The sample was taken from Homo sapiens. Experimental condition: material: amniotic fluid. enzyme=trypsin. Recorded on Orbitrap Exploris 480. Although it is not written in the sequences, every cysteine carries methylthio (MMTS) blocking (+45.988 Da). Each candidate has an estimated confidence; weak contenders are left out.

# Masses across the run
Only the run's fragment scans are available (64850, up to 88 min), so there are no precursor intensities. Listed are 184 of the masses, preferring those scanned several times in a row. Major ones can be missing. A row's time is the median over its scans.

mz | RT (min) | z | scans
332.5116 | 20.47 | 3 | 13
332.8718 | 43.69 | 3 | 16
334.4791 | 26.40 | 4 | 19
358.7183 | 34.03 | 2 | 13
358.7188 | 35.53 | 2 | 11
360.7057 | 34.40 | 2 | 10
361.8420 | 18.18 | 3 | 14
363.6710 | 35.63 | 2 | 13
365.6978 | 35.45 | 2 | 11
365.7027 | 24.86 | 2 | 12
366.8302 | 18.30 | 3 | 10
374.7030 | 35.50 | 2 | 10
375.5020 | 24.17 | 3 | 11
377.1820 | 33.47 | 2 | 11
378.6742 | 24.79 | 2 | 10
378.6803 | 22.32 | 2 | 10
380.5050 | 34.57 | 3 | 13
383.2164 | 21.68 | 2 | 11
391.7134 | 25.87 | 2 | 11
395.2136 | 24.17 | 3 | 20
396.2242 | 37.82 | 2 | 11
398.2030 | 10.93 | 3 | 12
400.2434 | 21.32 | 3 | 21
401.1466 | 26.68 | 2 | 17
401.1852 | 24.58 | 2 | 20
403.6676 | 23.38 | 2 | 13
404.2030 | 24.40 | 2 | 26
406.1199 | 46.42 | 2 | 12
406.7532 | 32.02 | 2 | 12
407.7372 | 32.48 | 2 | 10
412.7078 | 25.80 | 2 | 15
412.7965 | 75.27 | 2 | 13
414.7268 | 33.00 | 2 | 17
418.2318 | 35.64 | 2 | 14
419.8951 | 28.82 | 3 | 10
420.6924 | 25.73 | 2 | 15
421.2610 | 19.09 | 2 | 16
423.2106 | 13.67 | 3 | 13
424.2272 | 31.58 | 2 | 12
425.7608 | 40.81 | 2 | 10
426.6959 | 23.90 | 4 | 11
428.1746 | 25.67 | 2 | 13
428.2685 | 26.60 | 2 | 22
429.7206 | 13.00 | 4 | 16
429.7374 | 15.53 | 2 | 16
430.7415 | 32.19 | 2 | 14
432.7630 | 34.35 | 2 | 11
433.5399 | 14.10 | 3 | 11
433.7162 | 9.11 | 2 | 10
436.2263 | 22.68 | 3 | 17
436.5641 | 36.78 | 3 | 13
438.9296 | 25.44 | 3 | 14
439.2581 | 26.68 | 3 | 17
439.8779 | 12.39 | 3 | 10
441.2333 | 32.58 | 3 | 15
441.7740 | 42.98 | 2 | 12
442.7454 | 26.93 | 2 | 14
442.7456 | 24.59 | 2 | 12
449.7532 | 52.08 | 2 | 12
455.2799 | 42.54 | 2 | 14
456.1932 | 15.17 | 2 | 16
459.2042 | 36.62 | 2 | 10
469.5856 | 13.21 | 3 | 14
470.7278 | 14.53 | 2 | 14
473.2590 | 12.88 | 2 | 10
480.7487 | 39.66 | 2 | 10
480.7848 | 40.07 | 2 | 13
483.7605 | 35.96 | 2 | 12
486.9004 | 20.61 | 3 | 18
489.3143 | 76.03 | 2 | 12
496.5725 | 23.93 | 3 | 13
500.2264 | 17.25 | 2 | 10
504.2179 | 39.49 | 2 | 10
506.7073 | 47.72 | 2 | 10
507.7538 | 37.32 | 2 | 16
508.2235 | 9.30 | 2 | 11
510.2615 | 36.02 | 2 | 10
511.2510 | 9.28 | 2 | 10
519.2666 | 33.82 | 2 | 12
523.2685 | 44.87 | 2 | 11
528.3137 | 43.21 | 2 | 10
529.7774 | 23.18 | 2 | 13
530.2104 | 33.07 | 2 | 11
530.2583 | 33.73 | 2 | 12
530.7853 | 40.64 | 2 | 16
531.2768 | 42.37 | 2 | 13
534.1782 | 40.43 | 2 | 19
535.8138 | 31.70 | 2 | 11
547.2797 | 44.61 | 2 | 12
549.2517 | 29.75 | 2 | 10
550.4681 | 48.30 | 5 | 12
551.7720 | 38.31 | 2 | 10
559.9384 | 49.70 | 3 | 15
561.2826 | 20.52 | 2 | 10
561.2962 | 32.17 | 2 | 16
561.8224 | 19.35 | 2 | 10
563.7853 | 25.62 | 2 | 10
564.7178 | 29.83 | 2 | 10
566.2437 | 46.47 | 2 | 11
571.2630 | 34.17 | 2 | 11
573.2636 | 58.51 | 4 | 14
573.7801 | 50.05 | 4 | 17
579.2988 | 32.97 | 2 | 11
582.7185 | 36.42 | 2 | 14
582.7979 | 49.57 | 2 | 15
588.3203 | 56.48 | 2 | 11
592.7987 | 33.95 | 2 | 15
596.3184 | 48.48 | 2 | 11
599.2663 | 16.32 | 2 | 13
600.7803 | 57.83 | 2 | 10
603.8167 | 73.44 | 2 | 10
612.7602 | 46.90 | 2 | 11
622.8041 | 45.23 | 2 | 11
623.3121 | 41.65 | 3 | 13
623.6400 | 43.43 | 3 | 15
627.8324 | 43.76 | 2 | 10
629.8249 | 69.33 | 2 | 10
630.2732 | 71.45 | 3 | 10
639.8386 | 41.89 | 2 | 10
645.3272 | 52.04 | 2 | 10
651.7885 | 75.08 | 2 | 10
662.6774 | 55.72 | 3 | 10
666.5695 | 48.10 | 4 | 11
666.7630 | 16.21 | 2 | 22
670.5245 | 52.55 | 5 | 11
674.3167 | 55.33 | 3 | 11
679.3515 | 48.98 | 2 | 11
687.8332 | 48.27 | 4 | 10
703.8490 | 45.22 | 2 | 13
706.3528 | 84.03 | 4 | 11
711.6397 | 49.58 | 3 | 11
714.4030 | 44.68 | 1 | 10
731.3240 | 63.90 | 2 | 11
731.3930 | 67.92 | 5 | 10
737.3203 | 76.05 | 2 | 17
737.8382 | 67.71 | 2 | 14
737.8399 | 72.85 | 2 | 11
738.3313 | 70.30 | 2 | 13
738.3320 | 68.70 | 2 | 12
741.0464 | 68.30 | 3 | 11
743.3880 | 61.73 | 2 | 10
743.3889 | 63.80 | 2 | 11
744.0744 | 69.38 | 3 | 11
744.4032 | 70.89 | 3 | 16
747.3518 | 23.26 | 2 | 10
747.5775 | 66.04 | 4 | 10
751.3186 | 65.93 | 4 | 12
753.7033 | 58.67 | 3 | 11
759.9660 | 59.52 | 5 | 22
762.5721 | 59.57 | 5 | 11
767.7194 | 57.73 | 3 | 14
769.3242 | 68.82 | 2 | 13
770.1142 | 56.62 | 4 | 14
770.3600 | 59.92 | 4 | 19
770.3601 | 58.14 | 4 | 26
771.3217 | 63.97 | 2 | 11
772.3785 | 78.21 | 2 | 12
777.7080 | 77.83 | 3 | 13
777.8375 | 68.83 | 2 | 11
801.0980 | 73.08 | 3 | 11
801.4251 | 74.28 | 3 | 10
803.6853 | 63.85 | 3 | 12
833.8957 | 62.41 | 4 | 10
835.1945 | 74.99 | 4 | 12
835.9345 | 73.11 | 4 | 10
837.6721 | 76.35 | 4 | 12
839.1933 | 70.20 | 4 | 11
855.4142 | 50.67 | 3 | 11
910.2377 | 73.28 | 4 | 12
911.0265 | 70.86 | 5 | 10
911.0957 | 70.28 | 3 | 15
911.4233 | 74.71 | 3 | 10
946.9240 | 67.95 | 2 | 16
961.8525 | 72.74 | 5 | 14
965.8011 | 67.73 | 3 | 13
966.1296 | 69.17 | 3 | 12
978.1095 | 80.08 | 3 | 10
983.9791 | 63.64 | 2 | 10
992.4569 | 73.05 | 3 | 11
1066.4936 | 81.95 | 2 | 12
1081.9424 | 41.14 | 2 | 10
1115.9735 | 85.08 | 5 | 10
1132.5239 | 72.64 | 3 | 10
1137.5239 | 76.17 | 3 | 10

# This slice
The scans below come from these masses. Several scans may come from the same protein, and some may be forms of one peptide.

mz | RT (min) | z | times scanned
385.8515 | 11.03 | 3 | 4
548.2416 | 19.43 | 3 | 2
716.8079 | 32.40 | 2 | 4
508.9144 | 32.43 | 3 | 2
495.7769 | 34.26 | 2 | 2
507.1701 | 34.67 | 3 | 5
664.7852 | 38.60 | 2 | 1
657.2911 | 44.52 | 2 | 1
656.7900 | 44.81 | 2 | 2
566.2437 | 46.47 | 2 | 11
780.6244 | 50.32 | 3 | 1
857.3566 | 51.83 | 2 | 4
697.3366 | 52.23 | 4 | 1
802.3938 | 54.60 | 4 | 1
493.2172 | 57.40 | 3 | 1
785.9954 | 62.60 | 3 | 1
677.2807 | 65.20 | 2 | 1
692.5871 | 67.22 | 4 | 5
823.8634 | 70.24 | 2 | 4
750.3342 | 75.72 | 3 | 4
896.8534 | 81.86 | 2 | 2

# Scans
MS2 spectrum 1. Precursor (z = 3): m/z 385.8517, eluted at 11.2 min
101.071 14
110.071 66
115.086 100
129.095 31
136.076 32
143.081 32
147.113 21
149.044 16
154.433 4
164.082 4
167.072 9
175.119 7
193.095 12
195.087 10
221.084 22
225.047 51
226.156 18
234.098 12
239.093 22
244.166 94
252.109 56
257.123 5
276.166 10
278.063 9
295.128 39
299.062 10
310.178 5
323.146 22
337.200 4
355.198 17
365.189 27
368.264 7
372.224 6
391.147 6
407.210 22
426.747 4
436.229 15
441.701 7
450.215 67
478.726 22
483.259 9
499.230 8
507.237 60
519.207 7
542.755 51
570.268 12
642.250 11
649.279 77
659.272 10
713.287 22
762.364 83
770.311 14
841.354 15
Assigned peaks:
y1 147.113
y2 244.166
y3 372.224
y5 649.279
y6 762.364
y7(2+) 450.215
y8(2+) 478.726
y9(2+) 507.237
y10(2+) 542.755
b2 143.081
b4 257.123
y2-H2O 226.156
y3-NH3 355.198
y4-NH3 483.259
y7-NH3(2+) 441.701
a2 115.086
int(GH) 195.087
int(GGH) 252.109
int(CQ) 278.063
int(AGGH) 323.146
int(LCQ) 391.147
int(LCQQ) 519.207
imm. Q 101.071
imm. H 110.071
Interpretation: AAGGHLCQQPK
Reliability: firm
Other contenders: -
Protein: Mucin-5B (MUC5B, Q9HC84)

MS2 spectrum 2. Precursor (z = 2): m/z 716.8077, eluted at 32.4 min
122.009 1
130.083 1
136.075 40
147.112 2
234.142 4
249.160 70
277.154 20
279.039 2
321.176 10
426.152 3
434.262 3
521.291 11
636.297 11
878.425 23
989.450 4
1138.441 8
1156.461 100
Assigned peaks:
y1 147.112
y2 234.142
y3 321.176
y4 434.262
y5 521.291
y8 878.425
y10 1156.461
b2 277.154
b3 426.152
y9-H2O 989.450
y10-H2O 1138.441
a2 249.160
imm. Y 136.075
Interpretation: YICENQDSISSK
Reliability: firm
Other contenders: -
Protein: Albumin (ALB, P02768)

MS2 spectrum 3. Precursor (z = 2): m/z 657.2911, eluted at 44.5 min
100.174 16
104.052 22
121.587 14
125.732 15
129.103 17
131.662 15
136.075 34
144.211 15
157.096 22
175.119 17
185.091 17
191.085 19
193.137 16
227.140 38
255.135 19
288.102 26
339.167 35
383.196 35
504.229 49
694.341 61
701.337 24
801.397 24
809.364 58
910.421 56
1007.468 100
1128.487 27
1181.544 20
Assigned peaks:
y1 175.119
y6 694.341
y7 809.364
y8 910.421
y9 1007.468
y9(2+) 504.229
y11 1181.544
b3-H2O 288.102
a2 191.085
int(SP-CO) 157.096
int(SP) 185.091
imm. M 104.052
Interpretation: MSSPTDASVICR via the M+1 peak
Reliability: firm
Other contenders: -
Protein: Sushi domain-containing protein 2 (SUSD2, Q9UGT4)

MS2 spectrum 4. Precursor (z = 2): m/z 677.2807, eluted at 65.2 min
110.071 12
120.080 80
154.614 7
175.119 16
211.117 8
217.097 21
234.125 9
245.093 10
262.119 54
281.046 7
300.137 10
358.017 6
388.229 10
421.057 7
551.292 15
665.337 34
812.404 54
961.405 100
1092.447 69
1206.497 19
Assigned peaks:
y1 175.119
y3 388.229
y4 551.292
y5 665.337
y6 812.404
y7 961.405
y8 1092.447
y9 1206.497
b2 262.119
b2-NH3 245.093
a2 234.125
int(MC) 281.046
imm. F 120.080
Interpretation: FNMCFNYNVR
Reliability: firm
Other contenders: -
Protein: Mucin-5B (MUC5B, Q9HC84)

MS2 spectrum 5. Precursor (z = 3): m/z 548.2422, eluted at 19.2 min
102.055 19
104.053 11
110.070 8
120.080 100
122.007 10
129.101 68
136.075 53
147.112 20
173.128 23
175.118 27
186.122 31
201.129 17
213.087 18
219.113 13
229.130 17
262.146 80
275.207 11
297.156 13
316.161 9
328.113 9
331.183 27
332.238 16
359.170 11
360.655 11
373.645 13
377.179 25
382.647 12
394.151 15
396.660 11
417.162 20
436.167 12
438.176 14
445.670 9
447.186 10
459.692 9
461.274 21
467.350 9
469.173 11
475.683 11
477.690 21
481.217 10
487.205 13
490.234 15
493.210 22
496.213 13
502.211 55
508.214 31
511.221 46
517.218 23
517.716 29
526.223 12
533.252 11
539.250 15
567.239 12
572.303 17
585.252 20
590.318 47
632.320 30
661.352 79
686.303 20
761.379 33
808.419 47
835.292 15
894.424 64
Assigned peaks:
y1 147.112
y2 275.207
y4 461.274
y5 590.318
y6 661.352
y6(2+) 331.183
y7 808.419
b2 213.087
b3 328.113
b5 585.252
b6 686.303
b7 835.292
y1-H2O 129.101
y5-H2O 572.303
b5-H2O 567.239
imm. E 102.055
imm. F 120.080
Interpretation: (+26.02)-ADDKETCFAEEGKK
Reliability: good
Other contenders: -
Protein: Albumin (ALB, P02768)

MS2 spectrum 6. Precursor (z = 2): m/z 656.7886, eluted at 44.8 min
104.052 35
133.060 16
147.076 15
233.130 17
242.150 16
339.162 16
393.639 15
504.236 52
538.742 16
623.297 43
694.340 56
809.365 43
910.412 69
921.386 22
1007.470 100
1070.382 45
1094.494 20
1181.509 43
Assigned peaks:
y5 623.297
y6 694.340
y7 809.365
y8 910.412
y9 1007.470
y9(2+) 504.236
y10 1094.494
y11 1181.509
y6-NH3(2+) 339.162
y10-H2O(2+) 538.742
imm. M 104.052
Interpretation: MSSPTDASVICR
Reliability: firm
Other contenders: -
Protein: Sushi domain-containing protein 2 (SUSD2, Q9UGT4)

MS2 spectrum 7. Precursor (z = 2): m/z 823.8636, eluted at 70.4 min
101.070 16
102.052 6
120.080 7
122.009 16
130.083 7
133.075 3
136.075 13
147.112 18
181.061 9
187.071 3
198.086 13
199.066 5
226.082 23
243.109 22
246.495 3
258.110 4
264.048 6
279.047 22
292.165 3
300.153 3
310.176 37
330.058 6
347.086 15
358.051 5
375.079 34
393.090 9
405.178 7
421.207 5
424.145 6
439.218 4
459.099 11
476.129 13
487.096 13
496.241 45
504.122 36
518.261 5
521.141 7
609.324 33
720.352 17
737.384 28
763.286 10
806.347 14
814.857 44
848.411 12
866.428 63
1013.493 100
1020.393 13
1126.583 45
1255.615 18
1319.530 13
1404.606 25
Assigned peaks:
y1 147.112
y2 310.176
y3 439.218
y4 496.241
y5 609.324
y6 737.384
y7 866.428
y8 1013.493
y9 1126.583
y10 1255.615
y11 1404.606
b2 243.109
b4 521.141
y2-H2O 292.165
y3-H2O 421.207
y6-NH3 720.352
y7-H2O 848.411
b2-NH3 226.082
b3-NH3 375.079
b4-NH3 504.122
b6-H2O 763.286
b8-H2O 1020.393
b11-H2O 1319.530
a1 101.070
precursor-H2O(2+) 814.857
int(GE) 187.071
int(EQ) 258.110
int(NC) 264.048
int(CE) 279.047
int(LGE) 300.153
int(NCE) 393.090
int(FEQ) 405.178
int(LFEQ) 518.261
imm. F 120.080
imm. Y 136.075
Interpretation: QNCELFEQLGEYK
Reliability: firm
Other contenders: -
Protein: Albumin (ALB, P02768)

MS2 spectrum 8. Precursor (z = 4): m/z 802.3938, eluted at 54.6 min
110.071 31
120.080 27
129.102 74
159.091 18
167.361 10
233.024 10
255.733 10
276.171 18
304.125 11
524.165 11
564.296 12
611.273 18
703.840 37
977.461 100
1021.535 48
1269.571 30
Assigned peaks:
y5 611.273
y9 1021.535
y12(2+) 703.840
y27(3+) 977.461
b2 276.171
b10(2+) 564.296
imm. H 110.071
imm. F 120.080
Interpretation: FKDSIQTLGHVDSSGQVHCVSPLLYESGR via the M+1 peak
Reliability: tentative
Other contenders: -
Protein: Sushi domain-containing protein 2 (SUSD2, Q9UGT4), if the peptide is right

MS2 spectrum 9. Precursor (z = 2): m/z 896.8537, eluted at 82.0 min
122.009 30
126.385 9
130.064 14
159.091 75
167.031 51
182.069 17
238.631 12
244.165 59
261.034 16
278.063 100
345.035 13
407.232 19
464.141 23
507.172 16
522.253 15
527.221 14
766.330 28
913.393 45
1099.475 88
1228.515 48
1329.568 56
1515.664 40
Assigned peaks:
y2 244.165
y3 407.232
y4 522.253
y6 766.330
y7 913.393
y8 1099.475
y9 1228.515
y10 1329.568
y11 1515.664
b2 278.063
b3 464.141
b2-NH3 261.034
a1 122.009
int(FDED) 507.172
imm. W 159.091
Interpretation: CQWTEWFDEDYPK
Reliability: firm
Other contenders: -
Protein: Mucin-5B (MUC5B, Q9HC84)

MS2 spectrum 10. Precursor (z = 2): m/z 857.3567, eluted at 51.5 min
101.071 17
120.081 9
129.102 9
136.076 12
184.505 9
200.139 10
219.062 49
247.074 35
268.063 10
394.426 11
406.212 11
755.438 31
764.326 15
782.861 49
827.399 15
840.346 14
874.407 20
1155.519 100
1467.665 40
Assigned peaks:
y3 406.212
y6 764.326
y9 1155.519
y12 1467.665
y13(2+) 782.861
y1-H2O 129.102
a2 219.062
imm. Q 101.071
imm. F 120.081
Interpretation: CPPSQPFFNEDQMK
Reliability: good
Other contenders: -
Protein: Mucin-5B (MUC5B, Q9HC84)

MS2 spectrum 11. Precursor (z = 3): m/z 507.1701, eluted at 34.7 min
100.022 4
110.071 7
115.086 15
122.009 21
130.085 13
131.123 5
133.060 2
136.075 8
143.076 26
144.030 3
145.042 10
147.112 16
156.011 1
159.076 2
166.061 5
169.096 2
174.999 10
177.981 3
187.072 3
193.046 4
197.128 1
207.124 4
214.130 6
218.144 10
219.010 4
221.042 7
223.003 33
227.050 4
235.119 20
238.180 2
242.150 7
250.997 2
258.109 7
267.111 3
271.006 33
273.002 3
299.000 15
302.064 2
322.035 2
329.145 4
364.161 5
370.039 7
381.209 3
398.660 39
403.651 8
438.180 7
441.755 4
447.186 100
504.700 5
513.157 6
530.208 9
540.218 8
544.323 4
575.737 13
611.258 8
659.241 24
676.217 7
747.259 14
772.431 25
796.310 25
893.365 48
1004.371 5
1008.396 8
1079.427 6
Assigned peaks:
y1 147.112
y3 381.209
y4 530.208
y6 796.310
y6(2+) 398.660
y7 893.365
y7(2+) 447.186
y8 1008.396
y8(2+) 504.700
y9 1079.427
y9(2+) 540.218
y10(2+) 575.737
y11(2+) 611.258
b2 299.000
b3 370.039
y1-NH3 130.085
y7-H2O(2+) 438.180
a1 122.009
a2 271.006
int(AD-CO) 159.076
int(AD) 187.072
int(CA-CO) 193.046
int(PH-CO) 207.124
int(CA) 221.042
int(PH) 235.119
int(AAD) 258.109
int(HE) 267.111
int(AAAD) 329.145
int(PHE) 364.161
int(PHEC) 513.157
int(PHECY) 676.217
int(PHECYA) 747.259
imm. H 110.071
imm. Y 136.075
Interpretation: CCAAADPHECYAK
Reliability: firm
Other contenders: -
Protein: Albumin (ALB, P02768)

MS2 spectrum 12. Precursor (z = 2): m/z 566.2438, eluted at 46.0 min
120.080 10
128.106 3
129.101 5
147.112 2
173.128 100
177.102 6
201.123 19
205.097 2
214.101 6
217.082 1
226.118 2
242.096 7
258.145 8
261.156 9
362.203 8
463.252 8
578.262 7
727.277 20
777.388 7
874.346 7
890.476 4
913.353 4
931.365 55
Assigned peaks:
y1 147.112
y2 261.156
y3 362.203
y4 463.252
y6 727.277
y7 874.346
y8 931.365
b2 201.123
b3 258.145
y1-H2O 129.101
y8-H2O 913.353
a2 173.128
int(GF-CO) 177.102
int(GF) 205.097
int(DT) 217.082
imm. F 120.080
Interpretation: SLGFCDTTNK
Reliability: firm
Other contenders: -
Protein: Complement C1q subcomponent subunit A (C1QA, P02745)

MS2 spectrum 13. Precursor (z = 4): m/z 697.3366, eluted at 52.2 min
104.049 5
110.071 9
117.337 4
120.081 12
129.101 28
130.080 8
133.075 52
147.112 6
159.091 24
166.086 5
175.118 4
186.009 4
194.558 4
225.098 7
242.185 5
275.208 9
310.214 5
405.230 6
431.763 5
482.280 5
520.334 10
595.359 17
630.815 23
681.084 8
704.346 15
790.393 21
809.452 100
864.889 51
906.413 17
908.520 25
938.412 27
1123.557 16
Assigned peaks:
y1 147.112
y2 275.208
y9 1123.557
y10(2+) 630.815
y11(2+) 704.346
y13(2+) 790.393
y14(2+) 864.889
y15(2+) 938.412
b5 595.359
b7 809.452
b7(2+) 405.230
b8 908.520
y1-H2O 129.101
y15-CH4SO(2+) 906.413
int(LK) 242.185
imm. H 110.071
imm. F 120.081
Interpretation: LVRPEVDVM(+15.99)CTAFHDNEETFLKK via the M+3 peak
Reliability: good
Other contenders: -
Protein: Albumin (ALB, P02768)

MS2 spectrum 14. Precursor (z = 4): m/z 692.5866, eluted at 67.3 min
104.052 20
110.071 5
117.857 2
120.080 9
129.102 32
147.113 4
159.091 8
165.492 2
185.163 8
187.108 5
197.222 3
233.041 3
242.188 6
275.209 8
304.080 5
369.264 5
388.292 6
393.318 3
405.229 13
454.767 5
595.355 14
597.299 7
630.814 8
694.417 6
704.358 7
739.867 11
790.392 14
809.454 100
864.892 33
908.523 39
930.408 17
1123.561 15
Assigned peaks:
y1 147.113
y2 275.209
y3 388.292
y9 1123.561
y10(2+) 630.814
y11(2+) 704.358
y12(2+) 739.867
y13(2+) 790.392
y14(2+) 864.892
y15(2+) 930.408
b3 369.264
b5 595.355
b6 694.417
b7 809.454
b7(2+) 405.229
b8 908.523
b8(2+) 454.767
y1-H2O 129.102
a2 185.163
int(LK) 242.188
imm. M 104.052
imm. H 110.071
imm. F 120.080
Interpretation: LVRPEVDVMCTAFHDNEETFLKK
Reliability: firm
Other contenders: -
Protein: Albumin (ALB, P02768)

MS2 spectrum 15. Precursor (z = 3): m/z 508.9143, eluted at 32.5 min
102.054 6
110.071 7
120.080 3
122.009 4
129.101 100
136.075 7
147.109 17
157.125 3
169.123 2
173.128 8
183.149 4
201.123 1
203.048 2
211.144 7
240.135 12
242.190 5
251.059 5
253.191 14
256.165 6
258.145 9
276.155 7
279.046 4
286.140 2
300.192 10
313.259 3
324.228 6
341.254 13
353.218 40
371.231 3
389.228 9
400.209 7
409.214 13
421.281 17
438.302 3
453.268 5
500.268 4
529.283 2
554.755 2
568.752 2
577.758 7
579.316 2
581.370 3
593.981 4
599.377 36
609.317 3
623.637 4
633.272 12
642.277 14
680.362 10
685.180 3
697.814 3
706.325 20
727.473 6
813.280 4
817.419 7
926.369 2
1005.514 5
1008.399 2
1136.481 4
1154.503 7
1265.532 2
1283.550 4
Assigned peaks:
y2 276.155
y5 599.377
y5(2+) 300.192
y6 727.473
y8 1005.514
y9 1154.503
y9(2+) 577.758
y10 1283.550
y10(2+) 642.277
y11(2+) 706.325
b2 242.190
b3 371.231
b7 926.369
b9 1136.481
b9(2+) 568.752
y1-H2O 129.101
y2-H2O 258.145
y5-H2O 581.370
y10-H2O 1265.532
y10-H2O(2+) 633.272
y11-NH3(2+) 697.814
b3-H2O 353.218
int(PLL) 324.228
int(PLLE) 453.268
imm. E 102.054
Interpretation: LKECCEKPLLEK
Reliability: firm
Other contenders: -
Protein: Albumin (ALB, P02768)

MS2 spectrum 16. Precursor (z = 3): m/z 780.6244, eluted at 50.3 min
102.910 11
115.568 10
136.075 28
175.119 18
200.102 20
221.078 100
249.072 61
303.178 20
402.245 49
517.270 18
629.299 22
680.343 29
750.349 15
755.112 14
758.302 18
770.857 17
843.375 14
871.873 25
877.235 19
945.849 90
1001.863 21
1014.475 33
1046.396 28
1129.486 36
Assigned peaks:
y1 175.119
y3 303.178
y4 402.245
y5 517.270
y6 680.343
y9 1014.475
y10 1129.486
y11(2+) 629.299
y16(2+) 945.849
b2 249.072
a2 221.078
int(AQ) 200.102
imm. Y 136.075
Interpretation: CVAQCGCYDKDGNYYDVGAR via the M+2 peak
Reliability: firm
Other contenders: -
Protein: Mucin-5B (MUC5B, Q9HC84)

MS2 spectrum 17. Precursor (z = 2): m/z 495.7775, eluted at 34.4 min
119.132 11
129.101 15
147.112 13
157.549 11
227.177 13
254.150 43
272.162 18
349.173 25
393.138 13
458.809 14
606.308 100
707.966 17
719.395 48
Assigned peaks:
y1 147.112
y3 349.173
y6 606.308
y7 719.395
b3 272.162
y1-H2O 129.101
b3-H2O 254.150
int(LI) 227.177
Interpretation: ASLISAVSDK
Reliability: good
Other contenders: -
Protein: Tumor susceptibility gene 101 protein (TSG101, Q99816)

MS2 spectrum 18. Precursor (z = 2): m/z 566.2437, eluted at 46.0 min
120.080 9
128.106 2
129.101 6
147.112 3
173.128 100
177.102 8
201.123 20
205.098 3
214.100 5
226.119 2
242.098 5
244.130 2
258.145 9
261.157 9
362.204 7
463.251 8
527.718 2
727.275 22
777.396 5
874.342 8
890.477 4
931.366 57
The same precursor as scan 12 and at about the same time. Recurring here: scan 12's b3, y1, y2, y3, y4, y6, y7 and y8.
Assigned peaks:
y1 147.112
y2 261.157
y3 362.204
y4 463.251
y6 727.275
y7 874.342
y8 931.366
b2 201.123
b3 258.145
y1-H2O 129.101
y2-NH3 244.130
a2 173.128
int(GF-CO) 177.102
int(GF) 205.098
imm. F 120.080
Interpretation: SLGFCDTTNK
Reliability: firm
Other contenders: -
Protein: Complement C1q subcomponent subunit A (C1QA, P02745)

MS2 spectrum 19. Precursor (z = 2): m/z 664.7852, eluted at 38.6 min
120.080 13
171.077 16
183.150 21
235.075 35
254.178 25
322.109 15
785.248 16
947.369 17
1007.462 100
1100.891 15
Assigned peaks:
y9 1007.462
b2 235.075
b3 322.109
b2-CH4SO 171.077
Interpretation: M(+15.99)SSPTDASVICR
Reliability: tentative
Other contenders: -
Protein: Sushi domain-containing protein 2 (SUSD2, Q9UGT4), if the peptide is right

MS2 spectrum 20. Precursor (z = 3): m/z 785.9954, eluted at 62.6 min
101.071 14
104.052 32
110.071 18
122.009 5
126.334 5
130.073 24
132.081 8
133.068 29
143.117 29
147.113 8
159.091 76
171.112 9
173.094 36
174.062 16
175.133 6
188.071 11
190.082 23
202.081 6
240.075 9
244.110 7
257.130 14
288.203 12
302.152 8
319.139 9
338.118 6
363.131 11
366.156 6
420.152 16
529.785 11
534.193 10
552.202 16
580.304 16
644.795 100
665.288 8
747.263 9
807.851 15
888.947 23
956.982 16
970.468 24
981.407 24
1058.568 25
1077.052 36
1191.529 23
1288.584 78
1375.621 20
Assigned peaks:
y2 288.203
y4 580.304
y7 981.407
y9 1191.529
y10 1288.584
y10(2+) 644.795
y11 1375.621
b2 171.112
b3 302.152
y13-NH3(2+) 807.851
a2 143.117
imm. Q 101.071
imm. M 104.052
imm. H 110.071
Interpretation: GLMCAN(+0.98)SQQSPPLCHDYELR via the M+1 peak
Reliability: tentative
Other contenders: GLMCANSQ(+0.98)QSPPLCHDYELR via the M+1 peak (speculative); GLMCANSQQ(+0.98)SPPLCHDYELR via the M+1 peak (speculative)
Protein: Mucin-5B (MUC5B, Q9HC84)

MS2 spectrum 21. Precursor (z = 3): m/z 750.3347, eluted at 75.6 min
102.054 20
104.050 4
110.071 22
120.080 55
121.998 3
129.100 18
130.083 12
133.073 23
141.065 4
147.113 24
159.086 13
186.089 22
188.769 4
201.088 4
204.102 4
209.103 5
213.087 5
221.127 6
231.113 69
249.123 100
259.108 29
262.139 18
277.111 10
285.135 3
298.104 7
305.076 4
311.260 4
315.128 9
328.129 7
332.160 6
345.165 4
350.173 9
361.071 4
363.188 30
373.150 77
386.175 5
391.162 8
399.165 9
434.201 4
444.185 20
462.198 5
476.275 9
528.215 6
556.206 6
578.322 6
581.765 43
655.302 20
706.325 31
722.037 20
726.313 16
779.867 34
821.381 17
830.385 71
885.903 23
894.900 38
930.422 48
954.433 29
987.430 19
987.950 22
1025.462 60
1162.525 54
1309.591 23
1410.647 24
Assigned peaks:
y1 147.113
y3 363.188
y4 476.275
y6 726.313
y8 954.433
y9 1025.462
y10 1162.525
y10(2+) 581.765
y11 1309.591
y11(2+) 655.302
y12 1410.647
b3 391.162
b4 462.198
b17(2+) 987.430
y7-H2O 821.381
y15-NH3(2+) 885.903
b2-H2O 259.108
b3-H2O 373.150
b4-H2O 444.185
a1 102.054
a2 249.123
a4 434.201
int(NA) 186.089
int(AE) 201.088
int(HA) 209.103
int(FH) 285.135
int(NAE) 315.128
int(TFT-H2O) 332.160
int(TFT) 350.173
imm. H 110.071
imm. F 120.080
Interpretation: EFNAETFTFHADICTLSEK
Reliability: firm
Other contenders: -
Protein: Albumin (ALB, P02768)

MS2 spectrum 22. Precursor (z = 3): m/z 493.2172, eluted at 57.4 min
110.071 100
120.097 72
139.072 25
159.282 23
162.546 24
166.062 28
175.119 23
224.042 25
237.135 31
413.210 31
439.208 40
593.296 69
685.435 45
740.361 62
Assigned peaks:
y1 175.119
y5 593.296
y6 740.361
y7(2+) 439.208
b2 237.135
imm. H 110.071
Interpretation: VHCDVHFGLVCR via the M+1 peak
Reliability: good
Other contenders: -
Protein: Mucin-5B (MUC5B, Q9HC84)

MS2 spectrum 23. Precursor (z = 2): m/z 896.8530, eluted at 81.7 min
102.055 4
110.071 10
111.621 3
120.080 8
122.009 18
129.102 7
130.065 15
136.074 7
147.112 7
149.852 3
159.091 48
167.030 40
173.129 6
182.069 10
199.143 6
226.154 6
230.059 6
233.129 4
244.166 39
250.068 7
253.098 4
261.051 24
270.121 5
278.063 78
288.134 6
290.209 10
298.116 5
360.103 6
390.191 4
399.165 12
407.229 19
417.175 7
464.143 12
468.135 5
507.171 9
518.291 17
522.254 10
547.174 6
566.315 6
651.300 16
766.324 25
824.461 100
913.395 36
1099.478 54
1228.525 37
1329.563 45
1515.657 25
The same precursor as scan 9 and at about the same time. Recurring here: scan 9's y3, y4, y6, y7, y8, y9, y10 and y11.
Assigned peaks:
y1 147.112
y2 244.166
y3 407.229
y4 522.254
y5 651.300
y6 766.324
y7 913.395
y8 1099.478
y9 1228.525
y10 1329.563
y11 1515.657
b2 278.063
b3 464.143
y1-H2O 129.102
y2-H2O 226.154
b4-H2O 547.174
a1 122.009
a2 250.068
int(WT-H2O) 270.121
int(WT) 288.134
int(DED) 360.103
int(WTE-H2O) 399.165
int(WTE) 417.175
int(FDED) 507.171
imm. E 102.055
imm. F 120.080
imm. Y 136.074
imm. W 159.091
Interpretation: CQWTEWFDEDYPK
Reliability: firm
Other contenders: -
Protein: Mucin-5B (MUC5B, Q9HC84)

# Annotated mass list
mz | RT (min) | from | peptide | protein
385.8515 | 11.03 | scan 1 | AAGGHLCQQPK | MUC5B
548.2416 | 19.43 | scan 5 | (+26.02)-ADDKETCFAEEGKK | ALB
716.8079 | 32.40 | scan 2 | YICENQDSISSK | ALB
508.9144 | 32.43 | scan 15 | LKECCEKPLLEK | ALB
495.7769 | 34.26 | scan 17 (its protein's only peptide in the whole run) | ASLISAVSDK | TSG101 (rests on one peptide)
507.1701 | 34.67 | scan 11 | CCAAADPHECYAK | ALB
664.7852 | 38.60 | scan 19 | M(+15.99)SSPTDASVICR (uncertain) | SUSD2, if the peptide is right
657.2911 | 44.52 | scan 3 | MSSPTDASVICR via the M+1 peak | SUSD2
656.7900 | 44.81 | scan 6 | MSSPTDASVICR | SUSD2
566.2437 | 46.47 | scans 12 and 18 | SLGFCDTTNK | C1QA
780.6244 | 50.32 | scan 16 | CVAQCGCYDKDGNYYDVGAR via the M+2 peak | MUC5B
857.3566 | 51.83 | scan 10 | CPPSQPFFNEDQMK | MUC5B
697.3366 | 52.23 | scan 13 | LVRPEVDVM(+15.99)CTAFHDNEETFLKK via the M+3 peak | ALB
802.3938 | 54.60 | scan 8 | FKDSIQTLGHVDSSGQVHCVSPLLYESGR via the M+1 peak (uncertain) | SUSD2, if the peptide is right
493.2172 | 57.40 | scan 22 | VHCDVHFGLVCR via the M+1 peak | MUC5B
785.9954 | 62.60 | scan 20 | GLMCAN(+0.98)SQQSPPLCHDYELR via the M+1 peak (uncertain) | MUC5B
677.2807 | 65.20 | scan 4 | FNMCFNYNVR | MUC5B
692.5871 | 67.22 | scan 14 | LVRPEVDVMCTAFHDNEETFLKK | ALB
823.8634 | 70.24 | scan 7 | QNCELFEQLGEYK | ALB
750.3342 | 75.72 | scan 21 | EFNAETFTFHADICTLSEK | ALB
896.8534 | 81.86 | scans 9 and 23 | CQWTEWFDEDYPK | MUC5B

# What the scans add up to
- Scans 1, 4, 9, 10, 16, 20, 22 and 23: 7 peptides of Mucin-5B (MUC5B, Q9HC84). These scans cover residues 1200-1233, 1404-1423, 1507-1519, 1535-1545, 1566-1577 and 1866-1875 of its 5762 residues.
- Scans 2, 5, 7, 11, 13, 14, 15 and 21: 7 peptides of Albumin (ALB, P02768). These scans cover residues 139-161, 287-310, 384-396, 414-426, 525-543 and 585-598 of its 609 residues.